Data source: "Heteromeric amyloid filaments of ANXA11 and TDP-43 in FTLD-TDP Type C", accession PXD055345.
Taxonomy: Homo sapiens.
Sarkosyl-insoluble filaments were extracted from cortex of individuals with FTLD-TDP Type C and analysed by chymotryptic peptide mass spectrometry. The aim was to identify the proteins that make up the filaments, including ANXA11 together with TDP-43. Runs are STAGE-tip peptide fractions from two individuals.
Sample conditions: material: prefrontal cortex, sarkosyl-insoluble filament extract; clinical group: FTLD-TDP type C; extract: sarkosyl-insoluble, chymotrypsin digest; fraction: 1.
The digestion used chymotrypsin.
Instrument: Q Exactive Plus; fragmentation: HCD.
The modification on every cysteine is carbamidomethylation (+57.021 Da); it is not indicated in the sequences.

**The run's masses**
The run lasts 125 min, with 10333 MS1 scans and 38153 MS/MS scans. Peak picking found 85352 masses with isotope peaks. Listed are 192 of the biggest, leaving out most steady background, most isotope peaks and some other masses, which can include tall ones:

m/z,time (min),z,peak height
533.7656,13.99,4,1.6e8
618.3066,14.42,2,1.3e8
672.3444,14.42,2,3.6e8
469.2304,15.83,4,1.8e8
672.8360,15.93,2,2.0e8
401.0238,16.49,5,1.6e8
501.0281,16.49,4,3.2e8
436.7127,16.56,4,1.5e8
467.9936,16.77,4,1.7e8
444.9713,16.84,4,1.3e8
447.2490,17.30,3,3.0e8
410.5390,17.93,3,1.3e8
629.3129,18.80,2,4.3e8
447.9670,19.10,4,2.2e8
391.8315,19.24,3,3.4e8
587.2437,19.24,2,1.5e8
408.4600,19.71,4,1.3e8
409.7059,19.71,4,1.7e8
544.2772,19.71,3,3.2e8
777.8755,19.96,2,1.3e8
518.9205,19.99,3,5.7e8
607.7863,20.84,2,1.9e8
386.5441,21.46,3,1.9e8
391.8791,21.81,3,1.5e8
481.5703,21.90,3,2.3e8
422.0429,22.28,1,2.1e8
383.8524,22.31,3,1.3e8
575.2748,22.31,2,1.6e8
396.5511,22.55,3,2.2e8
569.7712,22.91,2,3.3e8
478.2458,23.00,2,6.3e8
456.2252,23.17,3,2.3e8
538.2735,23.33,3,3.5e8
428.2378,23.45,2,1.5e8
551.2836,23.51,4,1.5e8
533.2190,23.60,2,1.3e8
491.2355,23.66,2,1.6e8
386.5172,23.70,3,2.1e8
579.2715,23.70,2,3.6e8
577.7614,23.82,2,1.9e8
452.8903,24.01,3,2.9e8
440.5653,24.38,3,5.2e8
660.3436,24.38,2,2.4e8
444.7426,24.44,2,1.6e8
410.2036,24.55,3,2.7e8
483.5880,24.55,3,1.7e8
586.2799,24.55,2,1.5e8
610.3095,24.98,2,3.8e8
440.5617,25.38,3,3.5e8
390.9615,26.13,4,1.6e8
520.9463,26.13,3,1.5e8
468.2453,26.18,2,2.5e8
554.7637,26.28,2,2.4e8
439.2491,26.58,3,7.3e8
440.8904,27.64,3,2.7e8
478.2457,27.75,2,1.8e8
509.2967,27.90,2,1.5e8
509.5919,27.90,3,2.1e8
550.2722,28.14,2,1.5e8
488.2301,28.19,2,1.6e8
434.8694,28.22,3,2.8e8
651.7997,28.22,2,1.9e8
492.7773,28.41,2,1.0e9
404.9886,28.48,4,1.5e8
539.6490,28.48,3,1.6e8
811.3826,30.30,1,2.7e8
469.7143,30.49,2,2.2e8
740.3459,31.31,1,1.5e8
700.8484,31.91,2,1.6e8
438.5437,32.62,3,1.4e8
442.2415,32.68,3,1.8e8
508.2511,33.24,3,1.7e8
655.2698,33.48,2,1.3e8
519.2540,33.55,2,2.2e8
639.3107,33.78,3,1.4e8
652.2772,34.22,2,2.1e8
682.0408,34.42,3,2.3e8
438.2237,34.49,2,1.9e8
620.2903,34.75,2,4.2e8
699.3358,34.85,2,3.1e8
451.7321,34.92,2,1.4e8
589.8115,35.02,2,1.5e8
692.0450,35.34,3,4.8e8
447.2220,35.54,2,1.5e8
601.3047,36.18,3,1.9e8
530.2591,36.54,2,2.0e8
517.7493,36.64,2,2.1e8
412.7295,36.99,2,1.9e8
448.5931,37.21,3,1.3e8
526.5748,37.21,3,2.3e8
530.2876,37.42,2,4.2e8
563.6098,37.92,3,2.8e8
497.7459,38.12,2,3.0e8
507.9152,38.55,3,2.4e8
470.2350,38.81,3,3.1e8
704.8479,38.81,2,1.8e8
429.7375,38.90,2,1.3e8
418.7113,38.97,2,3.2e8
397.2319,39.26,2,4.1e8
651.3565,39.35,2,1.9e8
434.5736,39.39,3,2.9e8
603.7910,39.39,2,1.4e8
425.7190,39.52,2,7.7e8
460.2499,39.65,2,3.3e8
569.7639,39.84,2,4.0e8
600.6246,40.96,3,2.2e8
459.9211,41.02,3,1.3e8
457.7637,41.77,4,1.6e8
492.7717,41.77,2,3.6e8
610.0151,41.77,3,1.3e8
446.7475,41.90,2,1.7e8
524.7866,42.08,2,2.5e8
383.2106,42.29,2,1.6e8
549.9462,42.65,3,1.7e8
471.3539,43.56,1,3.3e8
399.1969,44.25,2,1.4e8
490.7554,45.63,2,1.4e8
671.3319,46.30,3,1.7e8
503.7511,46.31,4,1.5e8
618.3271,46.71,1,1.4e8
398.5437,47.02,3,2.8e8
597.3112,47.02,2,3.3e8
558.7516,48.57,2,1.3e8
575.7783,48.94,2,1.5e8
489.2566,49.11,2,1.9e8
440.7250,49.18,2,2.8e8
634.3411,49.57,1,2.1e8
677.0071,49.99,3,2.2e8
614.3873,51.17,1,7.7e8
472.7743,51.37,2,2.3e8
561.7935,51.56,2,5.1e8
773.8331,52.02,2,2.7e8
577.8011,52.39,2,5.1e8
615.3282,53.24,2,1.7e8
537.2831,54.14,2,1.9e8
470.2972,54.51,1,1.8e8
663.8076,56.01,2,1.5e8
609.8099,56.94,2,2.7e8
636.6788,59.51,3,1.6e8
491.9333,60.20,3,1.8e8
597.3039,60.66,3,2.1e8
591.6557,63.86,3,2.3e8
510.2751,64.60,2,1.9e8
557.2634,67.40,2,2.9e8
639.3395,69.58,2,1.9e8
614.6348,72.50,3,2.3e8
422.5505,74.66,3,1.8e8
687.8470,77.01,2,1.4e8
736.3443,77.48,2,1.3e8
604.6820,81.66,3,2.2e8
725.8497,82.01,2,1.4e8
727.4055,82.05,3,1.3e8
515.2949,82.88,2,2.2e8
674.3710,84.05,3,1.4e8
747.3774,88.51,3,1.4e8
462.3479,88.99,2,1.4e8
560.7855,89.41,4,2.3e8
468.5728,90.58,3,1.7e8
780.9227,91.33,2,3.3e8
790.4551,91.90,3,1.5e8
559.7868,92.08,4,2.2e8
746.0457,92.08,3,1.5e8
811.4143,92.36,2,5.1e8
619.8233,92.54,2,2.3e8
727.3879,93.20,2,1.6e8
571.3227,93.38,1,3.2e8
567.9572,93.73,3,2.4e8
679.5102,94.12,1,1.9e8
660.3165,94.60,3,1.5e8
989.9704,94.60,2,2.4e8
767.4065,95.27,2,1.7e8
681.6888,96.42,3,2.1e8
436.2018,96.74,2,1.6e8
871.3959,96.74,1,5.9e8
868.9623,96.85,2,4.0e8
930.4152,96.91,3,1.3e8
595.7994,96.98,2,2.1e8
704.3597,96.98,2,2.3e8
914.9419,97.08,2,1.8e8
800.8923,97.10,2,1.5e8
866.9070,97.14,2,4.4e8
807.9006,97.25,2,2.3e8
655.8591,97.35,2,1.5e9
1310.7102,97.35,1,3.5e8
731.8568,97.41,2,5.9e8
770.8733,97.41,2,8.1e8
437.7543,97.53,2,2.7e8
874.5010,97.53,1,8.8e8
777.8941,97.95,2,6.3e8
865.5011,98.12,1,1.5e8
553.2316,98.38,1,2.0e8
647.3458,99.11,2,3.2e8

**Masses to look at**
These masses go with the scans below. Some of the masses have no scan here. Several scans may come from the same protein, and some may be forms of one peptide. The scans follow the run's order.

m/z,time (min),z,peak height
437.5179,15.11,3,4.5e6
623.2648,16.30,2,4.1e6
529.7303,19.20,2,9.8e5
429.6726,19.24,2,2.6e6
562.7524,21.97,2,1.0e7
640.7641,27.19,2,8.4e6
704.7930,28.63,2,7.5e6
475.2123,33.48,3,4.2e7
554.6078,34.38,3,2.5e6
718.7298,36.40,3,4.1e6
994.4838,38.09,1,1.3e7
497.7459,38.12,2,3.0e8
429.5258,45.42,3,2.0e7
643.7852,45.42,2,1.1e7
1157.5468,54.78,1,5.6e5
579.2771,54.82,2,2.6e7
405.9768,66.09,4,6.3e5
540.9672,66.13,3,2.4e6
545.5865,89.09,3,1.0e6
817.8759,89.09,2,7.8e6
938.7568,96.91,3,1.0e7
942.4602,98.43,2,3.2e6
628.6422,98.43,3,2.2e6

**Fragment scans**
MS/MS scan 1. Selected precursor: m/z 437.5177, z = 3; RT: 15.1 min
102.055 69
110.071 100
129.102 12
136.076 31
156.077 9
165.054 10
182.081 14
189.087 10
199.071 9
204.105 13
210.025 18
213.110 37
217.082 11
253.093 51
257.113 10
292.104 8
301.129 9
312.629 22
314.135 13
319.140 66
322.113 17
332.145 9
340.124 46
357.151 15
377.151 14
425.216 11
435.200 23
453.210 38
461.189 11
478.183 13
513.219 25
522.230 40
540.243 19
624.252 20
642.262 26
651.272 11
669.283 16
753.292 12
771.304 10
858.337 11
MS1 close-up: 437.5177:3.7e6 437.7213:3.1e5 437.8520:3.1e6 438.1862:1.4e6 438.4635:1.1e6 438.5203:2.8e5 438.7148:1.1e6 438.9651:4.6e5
Ions assigned:
182.08 → y1 +Y
319.14 → y2 +H
513.22 → y4 +GH
257.11 → y4²⁺
642.26 → y5 +E
771.30 → y6 +E
858.34 → y7 +S
253.09 → b2 +HD
340.12 → b3 +S
453.21 → b4 +I
540.24 → b5 +S
669.28 → b6 +E
301.13 → y2-H2O
624.25 → y5-H2O
312.63 → y5-H2O²⁺
753.29 → y6-H2O
377.15 → y6-H2O²⁺
322.11 → b3-H2O
435.20 → b4-H2O
522.23 → b5-H2O
651.27 → b6-H2O
425.22 → a4
189.09 → internal-SE-CO
199.07 → internal-SE-H2O
217.08 → internal-SE
332.15 → internal-GHH
461.19 → internal-EGHH
102.06 → E immonium
110.07 → H immonium
136.08 → Y immonium
Top candidate: HDSISEEGHHY (firm, 99%)
From: Calcium/calmodulin-dependent protein kinase type II subunit alpha (CAMK2A, Q9UQM7)

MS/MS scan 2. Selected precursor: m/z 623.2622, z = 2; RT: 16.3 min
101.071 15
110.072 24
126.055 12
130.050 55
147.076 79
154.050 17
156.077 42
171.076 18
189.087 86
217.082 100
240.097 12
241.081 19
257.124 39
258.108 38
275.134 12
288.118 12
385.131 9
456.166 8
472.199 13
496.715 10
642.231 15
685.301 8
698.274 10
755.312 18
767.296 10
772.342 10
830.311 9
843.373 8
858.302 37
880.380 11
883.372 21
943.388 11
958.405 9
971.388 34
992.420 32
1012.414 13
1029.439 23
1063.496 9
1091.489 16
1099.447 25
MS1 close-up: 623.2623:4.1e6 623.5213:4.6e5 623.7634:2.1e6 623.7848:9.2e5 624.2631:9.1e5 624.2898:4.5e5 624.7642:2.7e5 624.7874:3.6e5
Ions assigned:
147.08 → y1 +Q
275.13 → y2 +Q
685.30 → y5 +HCI
772.34 → y6 +S
843.37 → y7 +A
958.41 → y8 +D
1029.44 → y9 +A
217.08 → b2 +SE
288.12 → b3 +A
698.27 → b7
858.30 → b8 +C
971.39 → b9 +I
1099.45 → b10 +Q
130.05 → y1-NH3
257.12 → y2-H2O
258.11 → y2-NH3
755.31 → y6-NH3
1012.41 → y9-NH3
385.13 → b4-H2O
189.09 → a2
830.31 → a8
943.39 → a9
456.17 → internal-ASHC
101.07 → Q immonium
110.07 → H immonium
Top candidate: SEADASHCIQQ (firm, 99%)
From: Calcium/calmodulin-dependent protein kinase type II subunit alpha (CAMK2A, Q9UQM7) (or a close relative)

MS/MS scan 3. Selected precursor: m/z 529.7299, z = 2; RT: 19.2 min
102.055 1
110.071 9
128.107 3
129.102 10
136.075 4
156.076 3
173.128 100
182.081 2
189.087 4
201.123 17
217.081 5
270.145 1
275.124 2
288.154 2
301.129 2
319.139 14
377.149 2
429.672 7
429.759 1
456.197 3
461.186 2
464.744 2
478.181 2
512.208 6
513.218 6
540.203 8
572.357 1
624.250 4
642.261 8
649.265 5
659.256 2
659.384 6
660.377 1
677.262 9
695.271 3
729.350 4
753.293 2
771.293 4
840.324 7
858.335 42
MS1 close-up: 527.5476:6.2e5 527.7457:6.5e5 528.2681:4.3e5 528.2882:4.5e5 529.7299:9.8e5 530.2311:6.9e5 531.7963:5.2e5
Against scan 1, the neutral mass is about 252.09 Da lighter. The peaks in common include that scan's y1, y2, y4, y5 and y7. Shifted by that mass: that scan's b4 to 201.12 (b2 here), b5 to 288.15 (b3 here).
Ions assigned:
182.08 → y1 +Y
319.14 → y2 +H
456.20 → y3 +H
513.22 → y4 +G
642.26 → y5 +E
858.34 → y7 +SE
429.67 → y7²⁺
201.12 → b2 +SI
288.15 → b3 +S
301.13 → y2-H2O
624.25 → y5-H2O
753.29 → y6-H2O
377.15 → y6-H2O²⁺
840.32 → y7-H2O
270.15 → b3-H2O
173.13 → a2
189.09 → internal-SE-CO
217.08 → internal-SE
275.12 → internal-HH
461.19 → internal-EGHH
102.06 → E immonium
110.07 → H immonium
136.08 → Y immonium
Top candidate: SISEEGHHY (firm, 99%)
From: Calcium/calmodulin-dependent protein kinase type II subunit alpha (CAMK2A, Q9UQM7)

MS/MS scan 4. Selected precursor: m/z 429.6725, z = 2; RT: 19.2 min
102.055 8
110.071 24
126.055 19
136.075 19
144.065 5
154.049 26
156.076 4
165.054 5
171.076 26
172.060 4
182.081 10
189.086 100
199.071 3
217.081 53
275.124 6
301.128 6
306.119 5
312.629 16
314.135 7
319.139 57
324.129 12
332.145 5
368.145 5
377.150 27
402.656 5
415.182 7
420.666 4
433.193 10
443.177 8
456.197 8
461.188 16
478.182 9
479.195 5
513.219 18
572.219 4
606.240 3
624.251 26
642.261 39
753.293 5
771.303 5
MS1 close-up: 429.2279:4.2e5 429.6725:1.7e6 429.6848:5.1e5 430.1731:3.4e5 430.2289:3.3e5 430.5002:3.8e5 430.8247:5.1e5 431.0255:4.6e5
Against scan 3, the neutral mass is about 200.11 Da lighter. Recurring here: that scan's y1, y2, y3, y4 and y5.
Ions assigned:
182.08 → y1 +Y
319.14 → y2 +H
456.20 → y3 +H
513.22 → y4 +G
642.26 → y5 +E
771.30 → y6 +E
217.08 → b2 +SE
301.13 → y2-H2O
624.25 → y5-H2O
312.63 → y5-H2O²⁺
753.29 → y6-H2O
377.15 → y6-H2O²⁺
199.07 → b2-H2O
189.09 → a2
420.67 → parent-H2O²⁺
275.12 → internal-HH
306.12 → internal-EGH-H2O
324.13 → internal-EGH
332.15 → internal-GHH
461.19 → internal-EGHH
102.06 → E immonium
110.07 → H immonium
136.08 → Y immonium
Top candidate: SEEGHHY (firm, 99%)
From: Calcium/calmodulin-dependent protein kinase type II subunit alpha (CAMK2A, Q9UQM7)

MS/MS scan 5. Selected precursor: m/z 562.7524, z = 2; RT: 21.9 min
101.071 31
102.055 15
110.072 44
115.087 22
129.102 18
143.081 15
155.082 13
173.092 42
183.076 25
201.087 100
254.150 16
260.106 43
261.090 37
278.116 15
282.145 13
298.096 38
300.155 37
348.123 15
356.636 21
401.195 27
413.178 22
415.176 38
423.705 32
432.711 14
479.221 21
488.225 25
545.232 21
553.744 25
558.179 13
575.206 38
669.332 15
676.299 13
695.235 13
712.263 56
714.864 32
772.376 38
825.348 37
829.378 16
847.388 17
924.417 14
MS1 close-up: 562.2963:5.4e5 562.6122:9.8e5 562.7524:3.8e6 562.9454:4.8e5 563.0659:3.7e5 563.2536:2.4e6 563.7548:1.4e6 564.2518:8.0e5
Ions assigned:
278.12 → y2 +QM
415.18 → y3 +H
575.21 → y4 +C
712.26 → y5 +H
356.64 → y5²⁺
825.35 → y6 +L
413.18 → y6²⁺
924.42 → y7 +V
201.09 → b2 +EA
300.16 → b3 +V
847.39 → b7
488.23 → b8²⁺ +Q
260.11 → y2-H2O
261.09 → y2-NH3
558.18 → y4-NH3
695.24 → y5-NH3
348.12 → y5-NH3²⁺
183.08 → b2-H2O
282.15 → b3-H2O
829.38 → b7-H2O
479.22 → b8-H2O²⁺
102.06 → a1
173.09 → a2
553.74 → parent-H2O²⁺
298.10 → internal-HC
101.07 → Q immonium
110.07 → H immonium
Top candidate: EAVLHCHQM (firm, 99%)
From: Calcium/calmodulin-dependent protein kinase type II subunit alpha (CAMK2A, Q9UQM7) (or a close relative)

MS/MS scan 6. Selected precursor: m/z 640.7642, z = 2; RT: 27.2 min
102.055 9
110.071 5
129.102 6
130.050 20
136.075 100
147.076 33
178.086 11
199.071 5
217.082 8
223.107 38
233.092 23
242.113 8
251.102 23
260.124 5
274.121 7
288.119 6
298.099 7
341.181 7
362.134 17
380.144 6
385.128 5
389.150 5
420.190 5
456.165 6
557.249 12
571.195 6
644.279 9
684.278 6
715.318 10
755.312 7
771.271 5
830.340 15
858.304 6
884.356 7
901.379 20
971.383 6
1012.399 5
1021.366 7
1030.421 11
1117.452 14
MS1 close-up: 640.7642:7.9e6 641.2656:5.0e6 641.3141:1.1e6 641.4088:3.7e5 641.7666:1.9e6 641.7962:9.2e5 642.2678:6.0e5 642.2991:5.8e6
Ions assigned:
147.08 → y1 +Q
420.19 → y3 +CI
557.25 → y4 +H
644.28 → y5 +S
715.32 → y6 +A
830.34 → y7 +D
901.38 → y8 +A
1030.42 → y9 +E
1117.45 → y10 +S
251.10 → b2 +YS
380.14 → b3 +E
1021.37 → b9
130.05 → y1-NH3
884.36 → y8-NH3
233.09 → b2-H2O
362.13 → b3-H2O
223.11 → a2
199.07 → internal-SE-H2O
217.08 → internal-SE
274.12 → internal-CI
288.12 → internal-SEA
385.13 → internal-SHC
456.17 → internal-ASHC
102.06 → E immonium
110.07 → H immonium
136.08 → Y immonium
Top candidate: YSEADASHCIQ (firm, 99%)
From: Calcium/calmodulin-dependent protein kinase type II subunit alpha (CAMK2A, Q9UQM7) (or a close relative)

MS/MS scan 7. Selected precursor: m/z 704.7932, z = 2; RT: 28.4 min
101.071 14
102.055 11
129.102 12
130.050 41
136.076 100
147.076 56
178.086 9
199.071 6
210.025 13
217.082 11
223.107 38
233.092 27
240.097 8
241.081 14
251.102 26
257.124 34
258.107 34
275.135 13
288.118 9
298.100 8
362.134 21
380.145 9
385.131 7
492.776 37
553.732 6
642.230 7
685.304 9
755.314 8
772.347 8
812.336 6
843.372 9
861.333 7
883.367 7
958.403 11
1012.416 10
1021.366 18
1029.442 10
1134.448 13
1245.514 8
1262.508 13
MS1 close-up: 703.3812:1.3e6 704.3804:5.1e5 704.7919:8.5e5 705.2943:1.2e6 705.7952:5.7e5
Against scan 6, this peptide measures about 128.06 Da heavier. Shared peaks include scan 6's b2, b3, b9 and y1. Moved by the same mass: scan 6's y4 to 685.30 (y5 here), y6 to 843.37 (y7 here), y7 to 958.40 (y8 here), y8 to 1029.44 (y9 here), y10 to 1245.51 (y11 here).
Ions assigned:
147.08 → y1 +Q
275.14 → y2 +Q
685.30 → y5 +HCI
843.37 → y7 +AS
958.40 → y8 +D
1029.44 → y9 +A
1245.51 → y11 +SE
251.10 → b2 +YS
380.15 → b3 +E
861.33 → b8
1021.37 → b9 +C
1134.45 → b10 +I
1262.51 → b11 +Q
130.05 → y1-NH3
257.12 → y2-H2O
258.11 → y2-NH3
755.31 → y6-NH3
1012.42 → y9-NH3
233.09 → b2-H2O
362.13 → b3-H2O
223.11 → a2
199.07 → internal-SE-H2O
217.08 → internal-SE
288.12 → internal-SEA
385.13 → internal-SHC
101.07 → Q immonium
102.06 → E immonium
136.08 → Y immonium
Top candidate: YSEADASHCIQQ (firm, 99%)
From: Calcium/calmodulin-dependent protein kinase type II subunit alpha (CAMK2A, Q9UQM7) (or a close relative)

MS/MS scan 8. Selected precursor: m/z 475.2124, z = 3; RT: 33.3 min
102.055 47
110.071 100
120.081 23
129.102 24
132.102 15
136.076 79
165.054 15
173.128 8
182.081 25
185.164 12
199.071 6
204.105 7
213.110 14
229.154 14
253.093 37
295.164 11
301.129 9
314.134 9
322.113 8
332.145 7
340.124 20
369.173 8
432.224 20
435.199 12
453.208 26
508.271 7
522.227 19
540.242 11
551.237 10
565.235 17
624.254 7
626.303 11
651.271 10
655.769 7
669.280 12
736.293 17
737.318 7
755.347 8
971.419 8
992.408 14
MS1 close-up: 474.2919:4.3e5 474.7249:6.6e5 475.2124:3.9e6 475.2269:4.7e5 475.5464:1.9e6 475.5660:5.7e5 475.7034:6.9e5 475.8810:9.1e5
Relative to scan 1, the neutral mass is about 113.08 Da heavier. Shared peaks include that scan's b2, b3, b4, b5 and b6. Shifted by that mass: that scan's y1 to 295.16 (y2 here), y2 to 432.22 (y3 here), y4 to 626.30 (y5 here), y5 to 755.35 (y6 here), y7 to 971.42 (y8 here).
Ions assigned:
132.10 → y1 +L
295.16 → y2 +Y
432.22 → y3 +H
626.30 → y5 +GH
755.35 → y6 +E
971.42 → y8 +SE
253.09 → b2 +HD
340.12 → b3 +S
453.21 → b4 +I
540.24 → b5 +S
669.28 → b6 +E
992.41 → b9 +EGH
565.24 → b10²⁺ +H
369.17 → y6-H2O²⁺
322.11 → b3-H2O
435.20 → b4-H2O
522.23 → b5-H2O
651.27 → b6-H2O
301.13 → internal-HY
332.15 → internal-GHH
102.06 → E immonium
110.07 → H immonium
136.08 → Y immonium
Top candidate: HDSISEEGHHYL (firm, 99%)
From: Calcium/calmodulin-dependent protein kinase type II subunit alpha (CAMK2A, Q9UQM7)

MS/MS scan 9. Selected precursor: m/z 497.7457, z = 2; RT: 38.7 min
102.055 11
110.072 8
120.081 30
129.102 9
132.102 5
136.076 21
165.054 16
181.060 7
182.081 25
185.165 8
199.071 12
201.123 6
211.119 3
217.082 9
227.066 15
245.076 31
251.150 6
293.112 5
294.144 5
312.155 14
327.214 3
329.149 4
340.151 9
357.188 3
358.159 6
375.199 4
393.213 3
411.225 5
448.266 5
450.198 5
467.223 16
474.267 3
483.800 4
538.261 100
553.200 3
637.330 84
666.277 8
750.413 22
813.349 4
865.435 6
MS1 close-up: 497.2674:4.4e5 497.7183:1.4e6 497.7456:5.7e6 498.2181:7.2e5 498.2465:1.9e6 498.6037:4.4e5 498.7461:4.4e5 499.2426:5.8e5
Ions assigned:
182.08 → y1 +Y
467.22 → y3 +RE
538.26 → y4 +A
637.33 → y5 +V
750.41 → y6 +I
865.44 → y7 +D
245.08 → b2 +ED
358.16 → b3 +I
293.11 → y2-H2O
450.20 → y3-NH3
227.07 → b2-H2O
340.15 → b3-H2O
102.06 → a1
217.08 → a2
327.21 → internal-VAR
357.19 → internal-ARE
136.08 → Y immonium
Top candidate: EDIVAREY (firm, 99%)
From: Calcium/calmodulin-dependent protein kinase type II subunit alpha (CAMK2A, Q9UQM7) (or a close relative)

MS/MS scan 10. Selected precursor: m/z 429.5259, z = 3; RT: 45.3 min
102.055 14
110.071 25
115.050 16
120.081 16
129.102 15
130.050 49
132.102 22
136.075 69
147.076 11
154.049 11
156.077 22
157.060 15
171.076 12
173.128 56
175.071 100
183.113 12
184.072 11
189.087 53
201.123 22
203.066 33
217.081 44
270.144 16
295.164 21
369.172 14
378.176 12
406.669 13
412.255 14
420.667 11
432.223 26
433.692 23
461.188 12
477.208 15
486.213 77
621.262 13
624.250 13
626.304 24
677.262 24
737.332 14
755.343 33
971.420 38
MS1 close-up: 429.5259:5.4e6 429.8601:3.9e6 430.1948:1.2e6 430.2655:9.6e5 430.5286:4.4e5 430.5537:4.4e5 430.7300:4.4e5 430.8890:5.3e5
Compared with scan 8, this peptide measures about 137.06 Da lighter. Shared peaks include scan 8's y1, y2, y3, y5, y6 and y8. Moved by the same mass: that scan's b3 to 203.07 (b2 here).
Ions assigned:
132.10 → y1 +L
295.16 → y2 +Y
432.22 → y3 +H
626.30 → y5 +GH
755.34 → y6 +E
378.18 → y6²⁺
971.42 → y8 +SE
486.21 → y8²⁺
203.07 → b2 +DS
737.33 → y6-H2O
369.17 → y6-H2O²⁺
433.69 → y7-H2O²⁺
477.21 → y8-H2O²⁺
175.07 → a2
173.13 → internal-SI-CO
183.11 → internal-SI-H2O
189.09 → internal-SE-CO
201.12 → internal-SI
217.08 → internal-SE
461.19 → internal-EGHH
102.06 → E immonium
110.07 → H immonium
136.08 → Y immonium
Top candidate: DSISEEGHHYL (firm, 99%)
From: Calcium/calmodulin-dependent protein kinase type II subunit alpha (CAMK2A, Q9UQM7)

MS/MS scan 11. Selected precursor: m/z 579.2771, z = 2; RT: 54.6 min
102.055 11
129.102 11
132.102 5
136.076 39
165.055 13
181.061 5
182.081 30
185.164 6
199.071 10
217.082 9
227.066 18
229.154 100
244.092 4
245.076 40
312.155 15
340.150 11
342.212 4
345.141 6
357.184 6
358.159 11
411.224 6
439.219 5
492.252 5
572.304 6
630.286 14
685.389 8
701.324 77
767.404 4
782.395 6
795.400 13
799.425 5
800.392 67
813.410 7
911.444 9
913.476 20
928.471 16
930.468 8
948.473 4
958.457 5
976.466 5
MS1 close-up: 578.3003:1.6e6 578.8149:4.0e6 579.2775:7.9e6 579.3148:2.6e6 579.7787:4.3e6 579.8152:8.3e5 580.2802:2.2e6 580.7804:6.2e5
Relative to scan 9, the neutral mass is about 163.06 Da heavier. The peaks in common include that scan's b2, b3 and y1. Moved by the same mass: that scan's y3 to 630.29 (y4 here), y4 to 701.32 (y5 here), y5 to 800.39 (y6 here), y6 to 913.48 (y7 here).
Ions assigned:
182.08 → y1 +Y
345.14 → y2 +Y
630.29 → y4 +RE
701.32 → y5 +A
800.39 → y6 +V
913.48 → y7 +I
245.08 → b2 +ED
358.16 → b3 +I
813.41 → b7
976.47 → b8 +Y
227.07 → b2-H2O
340.15 → b3-H2O
439.22 → b4-H2O
795.40 → b7-H2O
958.46 → b8-H2O
102.06 → a1
217.08 → a2
948.47 → a8
136.08 → Y immonium
Top candidate: EDIVAREYY (firm, 99%)
From: Calcium/calmodulin-dependent protein kinase type II subunit alpha (CAMK2A, Q9UQM7) (or a close relative)

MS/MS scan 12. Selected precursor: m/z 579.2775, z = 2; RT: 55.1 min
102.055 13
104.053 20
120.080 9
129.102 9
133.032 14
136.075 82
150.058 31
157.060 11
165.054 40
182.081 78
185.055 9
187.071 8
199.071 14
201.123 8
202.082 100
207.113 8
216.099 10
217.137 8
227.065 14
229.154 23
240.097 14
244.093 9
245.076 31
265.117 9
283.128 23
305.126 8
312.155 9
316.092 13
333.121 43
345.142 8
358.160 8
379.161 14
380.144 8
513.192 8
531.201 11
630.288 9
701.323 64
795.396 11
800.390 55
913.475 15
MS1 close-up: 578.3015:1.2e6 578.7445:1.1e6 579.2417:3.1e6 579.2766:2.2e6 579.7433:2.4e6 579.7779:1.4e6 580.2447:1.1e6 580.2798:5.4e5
Same precursor as scan 11. Recurring here: scan 11's b2, b3, y1, y2, y4, y5, y6 and y7.
Ions assigned:
182.08 → y1 +Y
345.14 → y2 +Y
630.29 → y4 +RE
701.32 → y5 +A
800.39 → y6 +V
913.48 → y7 +I
245.08 → b2 +ED
358.16 → b3 +I
227.07 → b2-H2O
795.40 → b7-H2O
102.06 → a1
136.08 → Y immonium
Top candidate: EDIVAREYY (firm, 99%)
From: Calcium/calmodulin-dependent protein kinase type II subunit alpha (CAMK2A, Q9UQM7) (or a close relative)

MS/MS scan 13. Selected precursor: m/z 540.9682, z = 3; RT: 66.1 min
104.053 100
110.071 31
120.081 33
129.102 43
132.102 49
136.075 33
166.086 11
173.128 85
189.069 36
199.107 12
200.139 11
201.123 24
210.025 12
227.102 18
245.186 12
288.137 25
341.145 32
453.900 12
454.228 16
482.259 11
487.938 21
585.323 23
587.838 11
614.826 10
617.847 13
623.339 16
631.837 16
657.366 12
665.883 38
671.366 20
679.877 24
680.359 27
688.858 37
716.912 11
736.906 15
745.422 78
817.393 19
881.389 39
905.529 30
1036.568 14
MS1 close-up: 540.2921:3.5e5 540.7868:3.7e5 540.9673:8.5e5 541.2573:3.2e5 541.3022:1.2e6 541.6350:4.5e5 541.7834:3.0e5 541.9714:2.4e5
Ions assigned:
132.10 → y1 +L
245.19 → y2 +L
585.32 → y5 +PEN
617.85 → y10²⁺
716.91 → y12²⁺ +VV
745.42 → y13²⁺ +G
189.07 → b2 +MG
288.14 → b3 +V
680.36 → b6 +VHR
1036.57 → b9 +DLK
631.84 → b11²⁺ +PE
688.86 → b12²⁺ +N
736.91 → y13-NH3²⁺
199.11 → internal-PE-CO
227.10 → internal-PE
341.15 → internal-PEN
454.23 → internal-PENL
104.05 → M immonium
110.07 → H immonium
Top candidate: MGVVHRDLKPENLL (firm, 99%)
From: Calcium/calmodulin-dependent protein kinase type II subunit alpha (CAMK2A, Q9UQM7) (or a close relative)

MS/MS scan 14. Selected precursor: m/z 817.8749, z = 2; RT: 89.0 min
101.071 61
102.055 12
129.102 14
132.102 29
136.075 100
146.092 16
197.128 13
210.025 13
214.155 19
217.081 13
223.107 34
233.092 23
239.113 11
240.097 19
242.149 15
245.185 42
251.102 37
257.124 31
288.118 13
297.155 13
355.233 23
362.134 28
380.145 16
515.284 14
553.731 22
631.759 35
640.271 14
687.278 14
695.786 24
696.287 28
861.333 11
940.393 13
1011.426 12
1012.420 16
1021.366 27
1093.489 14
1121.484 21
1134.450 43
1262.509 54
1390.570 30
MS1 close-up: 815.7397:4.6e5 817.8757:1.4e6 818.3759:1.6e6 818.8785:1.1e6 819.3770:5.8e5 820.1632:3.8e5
Relative to scan 7, this peptide measures about 226.16 Da heavier. Recurring here: that scan's b2, b3, b8, b9, b10 and b11.
Ions assigned:
132.10 → y1 +L
245.19 → y2 +I
251.10 → b2 +YS
380.15 → b3 +E
861.33 → b8
1021.37 → b9 +C
1134.45 → b10 +I
1262.51 → b11 +Q
631.76 → b11²⁺
1390.57 → b12 +Q
695.79 → b12²⁺
355.23 → y3-H2O
233.09 → b2-H2O
362.13 → b3-H2O
687.28 → b12-NH3²⁺
223.11 → a2
214.16 → internal-IQ-CO
217.08 → internal-SE
242.15 → internal-IQ
257.12 → internal-QQ
288.12 → internal-SEA
101.07 → Q immonium
102.06 → E immonium
136.08 → Y immonium
696.29 → b12²⁺ M+1
Top candidate: YSEADASHCIQQIL (firm, 99%)
From: Calcium/calmodulin-dependent protein kinase type II subunit alpha (CAMK2A, Q9UQM7) (or a close relative)

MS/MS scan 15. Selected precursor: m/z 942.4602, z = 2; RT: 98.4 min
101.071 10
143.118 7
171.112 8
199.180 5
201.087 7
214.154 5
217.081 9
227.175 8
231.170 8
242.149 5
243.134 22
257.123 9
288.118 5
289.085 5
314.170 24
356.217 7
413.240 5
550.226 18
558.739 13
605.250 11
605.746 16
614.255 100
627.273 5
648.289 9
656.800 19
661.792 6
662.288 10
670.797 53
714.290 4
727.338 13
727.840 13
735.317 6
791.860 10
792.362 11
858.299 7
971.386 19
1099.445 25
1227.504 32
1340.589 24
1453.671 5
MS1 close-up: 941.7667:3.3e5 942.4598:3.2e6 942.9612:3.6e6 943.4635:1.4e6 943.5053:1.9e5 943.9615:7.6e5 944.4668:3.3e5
Relative to scan 2, this peptide measures about 638.40 Da heavier. Shared peaks include that scan's b2, b3, b8, b9 and b10.
Ions assigned:
231.17 → y2 +VL
217.08 → b2 +SE
288.12 → b3 +A
858.30 → b8
971.39 → b9 +I
1099.45 → b10 +Q
550.23 → b10²⁺
1227.50 → b11 +Q
614.26 → b11²⁺
1340.59 → b12 +I
670.80 → b12²⁺
1453.67 → b13 +L
727.34 → b13²⁺
791.86 → b14²⁺ +E
413.24 → y4-H2O
605.25 → b11-H2O²⁺
605.75 → b11-NH3²⁺
661.79 → b12-H2O²⁺
662.29 → b12-NH3²⁺
143.12 → internal-AV-CO
171.11 → internal-AV
199.18 → internal-IL-CO
201.09 → internal-EA
214.15 → internal-IQ-CO
227.18 → internal-IL
242.15 → internal-IQ
243.13 → internal-LE
257.12 → internal-QQ
314.17 → internal-LEA
356.22 → internal-ILE
101.07 → Q immonium
727.84 → b13²⁺ M+1
792.36 → b14²⁺ M+1
Top candidate: SEADASHCIQQILEAVL (firm, 99%)
From: Calcium/calmodulin-dependent protein kinase type II subunit alpha (CAMK2A, Q9UQM7) (or a close relative)

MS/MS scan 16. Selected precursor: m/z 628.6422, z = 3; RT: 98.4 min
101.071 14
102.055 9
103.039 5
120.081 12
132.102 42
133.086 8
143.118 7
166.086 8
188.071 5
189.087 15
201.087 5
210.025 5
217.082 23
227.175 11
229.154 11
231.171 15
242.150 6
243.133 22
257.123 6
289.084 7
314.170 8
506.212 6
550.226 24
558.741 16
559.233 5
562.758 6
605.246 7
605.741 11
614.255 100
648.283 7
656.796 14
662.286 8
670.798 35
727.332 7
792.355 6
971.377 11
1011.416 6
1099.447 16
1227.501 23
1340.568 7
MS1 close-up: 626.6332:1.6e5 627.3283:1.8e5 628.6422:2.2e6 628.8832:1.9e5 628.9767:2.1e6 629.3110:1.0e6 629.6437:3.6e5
The same neutral mass as scan 15, at another charge and at about the same time. The peaks in common include scan 15's b9, b10, b10²⁺, b11, b11²⁺, b12²⁺, b13²⁺ and y2.
Ions assigned:
132.10 → y1 +L
231.17 → y2 +V
217.08 → b2 +SE
971.38 → b9
1099.45 → b10 +Q
550.23 → b10²⁺
1227.50 → b11 +Q
614.26 → b11²⁺
670.80 → b12²⁺ +I
727.33 → b13²⁺ +L
605.25 → b11-H2O²⁺
605.74 → b11-NH3²⁺
662.29 → b12-NH3²⁺
189.09 → a2
201.09 → internal-EA
227.18 → internal-IL
242.15 → internal-IQ
243.13 → internal-LE
257.12 → internal-QQ
314.17 → internal-LEA
101.07 → Q immonium
102.06 → E immonium
Top candidate: SEADASHCIQQILEAVL (firm, 99%)
From: Calcium/calmodulin-dependent protein kinase type II subunit alpha (CAMK2A, Q9UQM7) (or a close relative)

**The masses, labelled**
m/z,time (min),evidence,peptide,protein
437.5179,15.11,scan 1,HDSISEEGHHY,CAMK2A
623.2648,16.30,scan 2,SEADASHCIQQ,CAMK2A (or a close relative)
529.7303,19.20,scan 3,SISEEGHHY,CAMK2A
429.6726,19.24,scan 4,SEEGHHY,CAMK2A
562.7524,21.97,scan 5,EAVLHCHQM,CAMK2A (or a close relative)
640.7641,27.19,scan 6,YSEADASHCIQ,CAMK2A (or a close relative)
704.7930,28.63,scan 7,YSEADASHCIQQ,CAMK2A (or a close relative)
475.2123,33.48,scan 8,HDSISEEGHHYL,CAMK2A
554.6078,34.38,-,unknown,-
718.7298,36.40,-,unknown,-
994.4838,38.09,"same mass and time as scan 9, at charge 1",EDIVAREY,CAMK2A (or a close relative)
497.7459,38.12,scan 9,EDIVAREY,CAMK2A (or a close relative)
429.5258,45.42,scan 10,DSISEEGHHYL,CAMK2A
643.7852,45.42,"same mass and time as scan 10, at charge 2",DSISEEGHHYL,CAMK2A
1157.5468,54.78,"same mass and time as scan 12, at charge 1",EDIVAREYY,CAMK2A (or a close relative)
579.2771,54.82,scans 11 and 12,EDIVAREYY,CAMK2A (or a close relative)
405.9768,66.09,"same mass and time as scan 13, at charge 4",MGVVHRDLKPENLL,CAMK2A (or a close relative)
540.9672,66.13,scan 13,MGVVHRDLKPENLL,CAMK2A (or a close relative)
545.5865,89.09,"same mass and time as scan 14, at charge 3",YSEADASHCIQQIL,CAMK2A (or a close relative)
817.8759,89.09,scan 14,YSEADASHCIQQIL,CAMK2A (or a close relative)
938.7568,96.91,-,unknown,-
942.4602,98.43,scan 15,SEADASHCIQQILEAVL,CAMK2A (or a close relative)
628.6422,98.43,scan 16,SEADASHCIQQILEAVL,CAMK2A (or a close relative)

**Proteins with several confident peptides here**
- Scans 1, 2, 3, 4, 5, 6, 7, 8, 9, 10, 11, 12, 13, 14, 15 and 16: 14 peptides of Calcium/calmodulin-dependent protein kinase type II subunit alpha (CAMK2A, Q9UQM7). These scans cover residues 76-87 and 99-142 of its 478 residues. 9 of the peptides could also come from a close relative.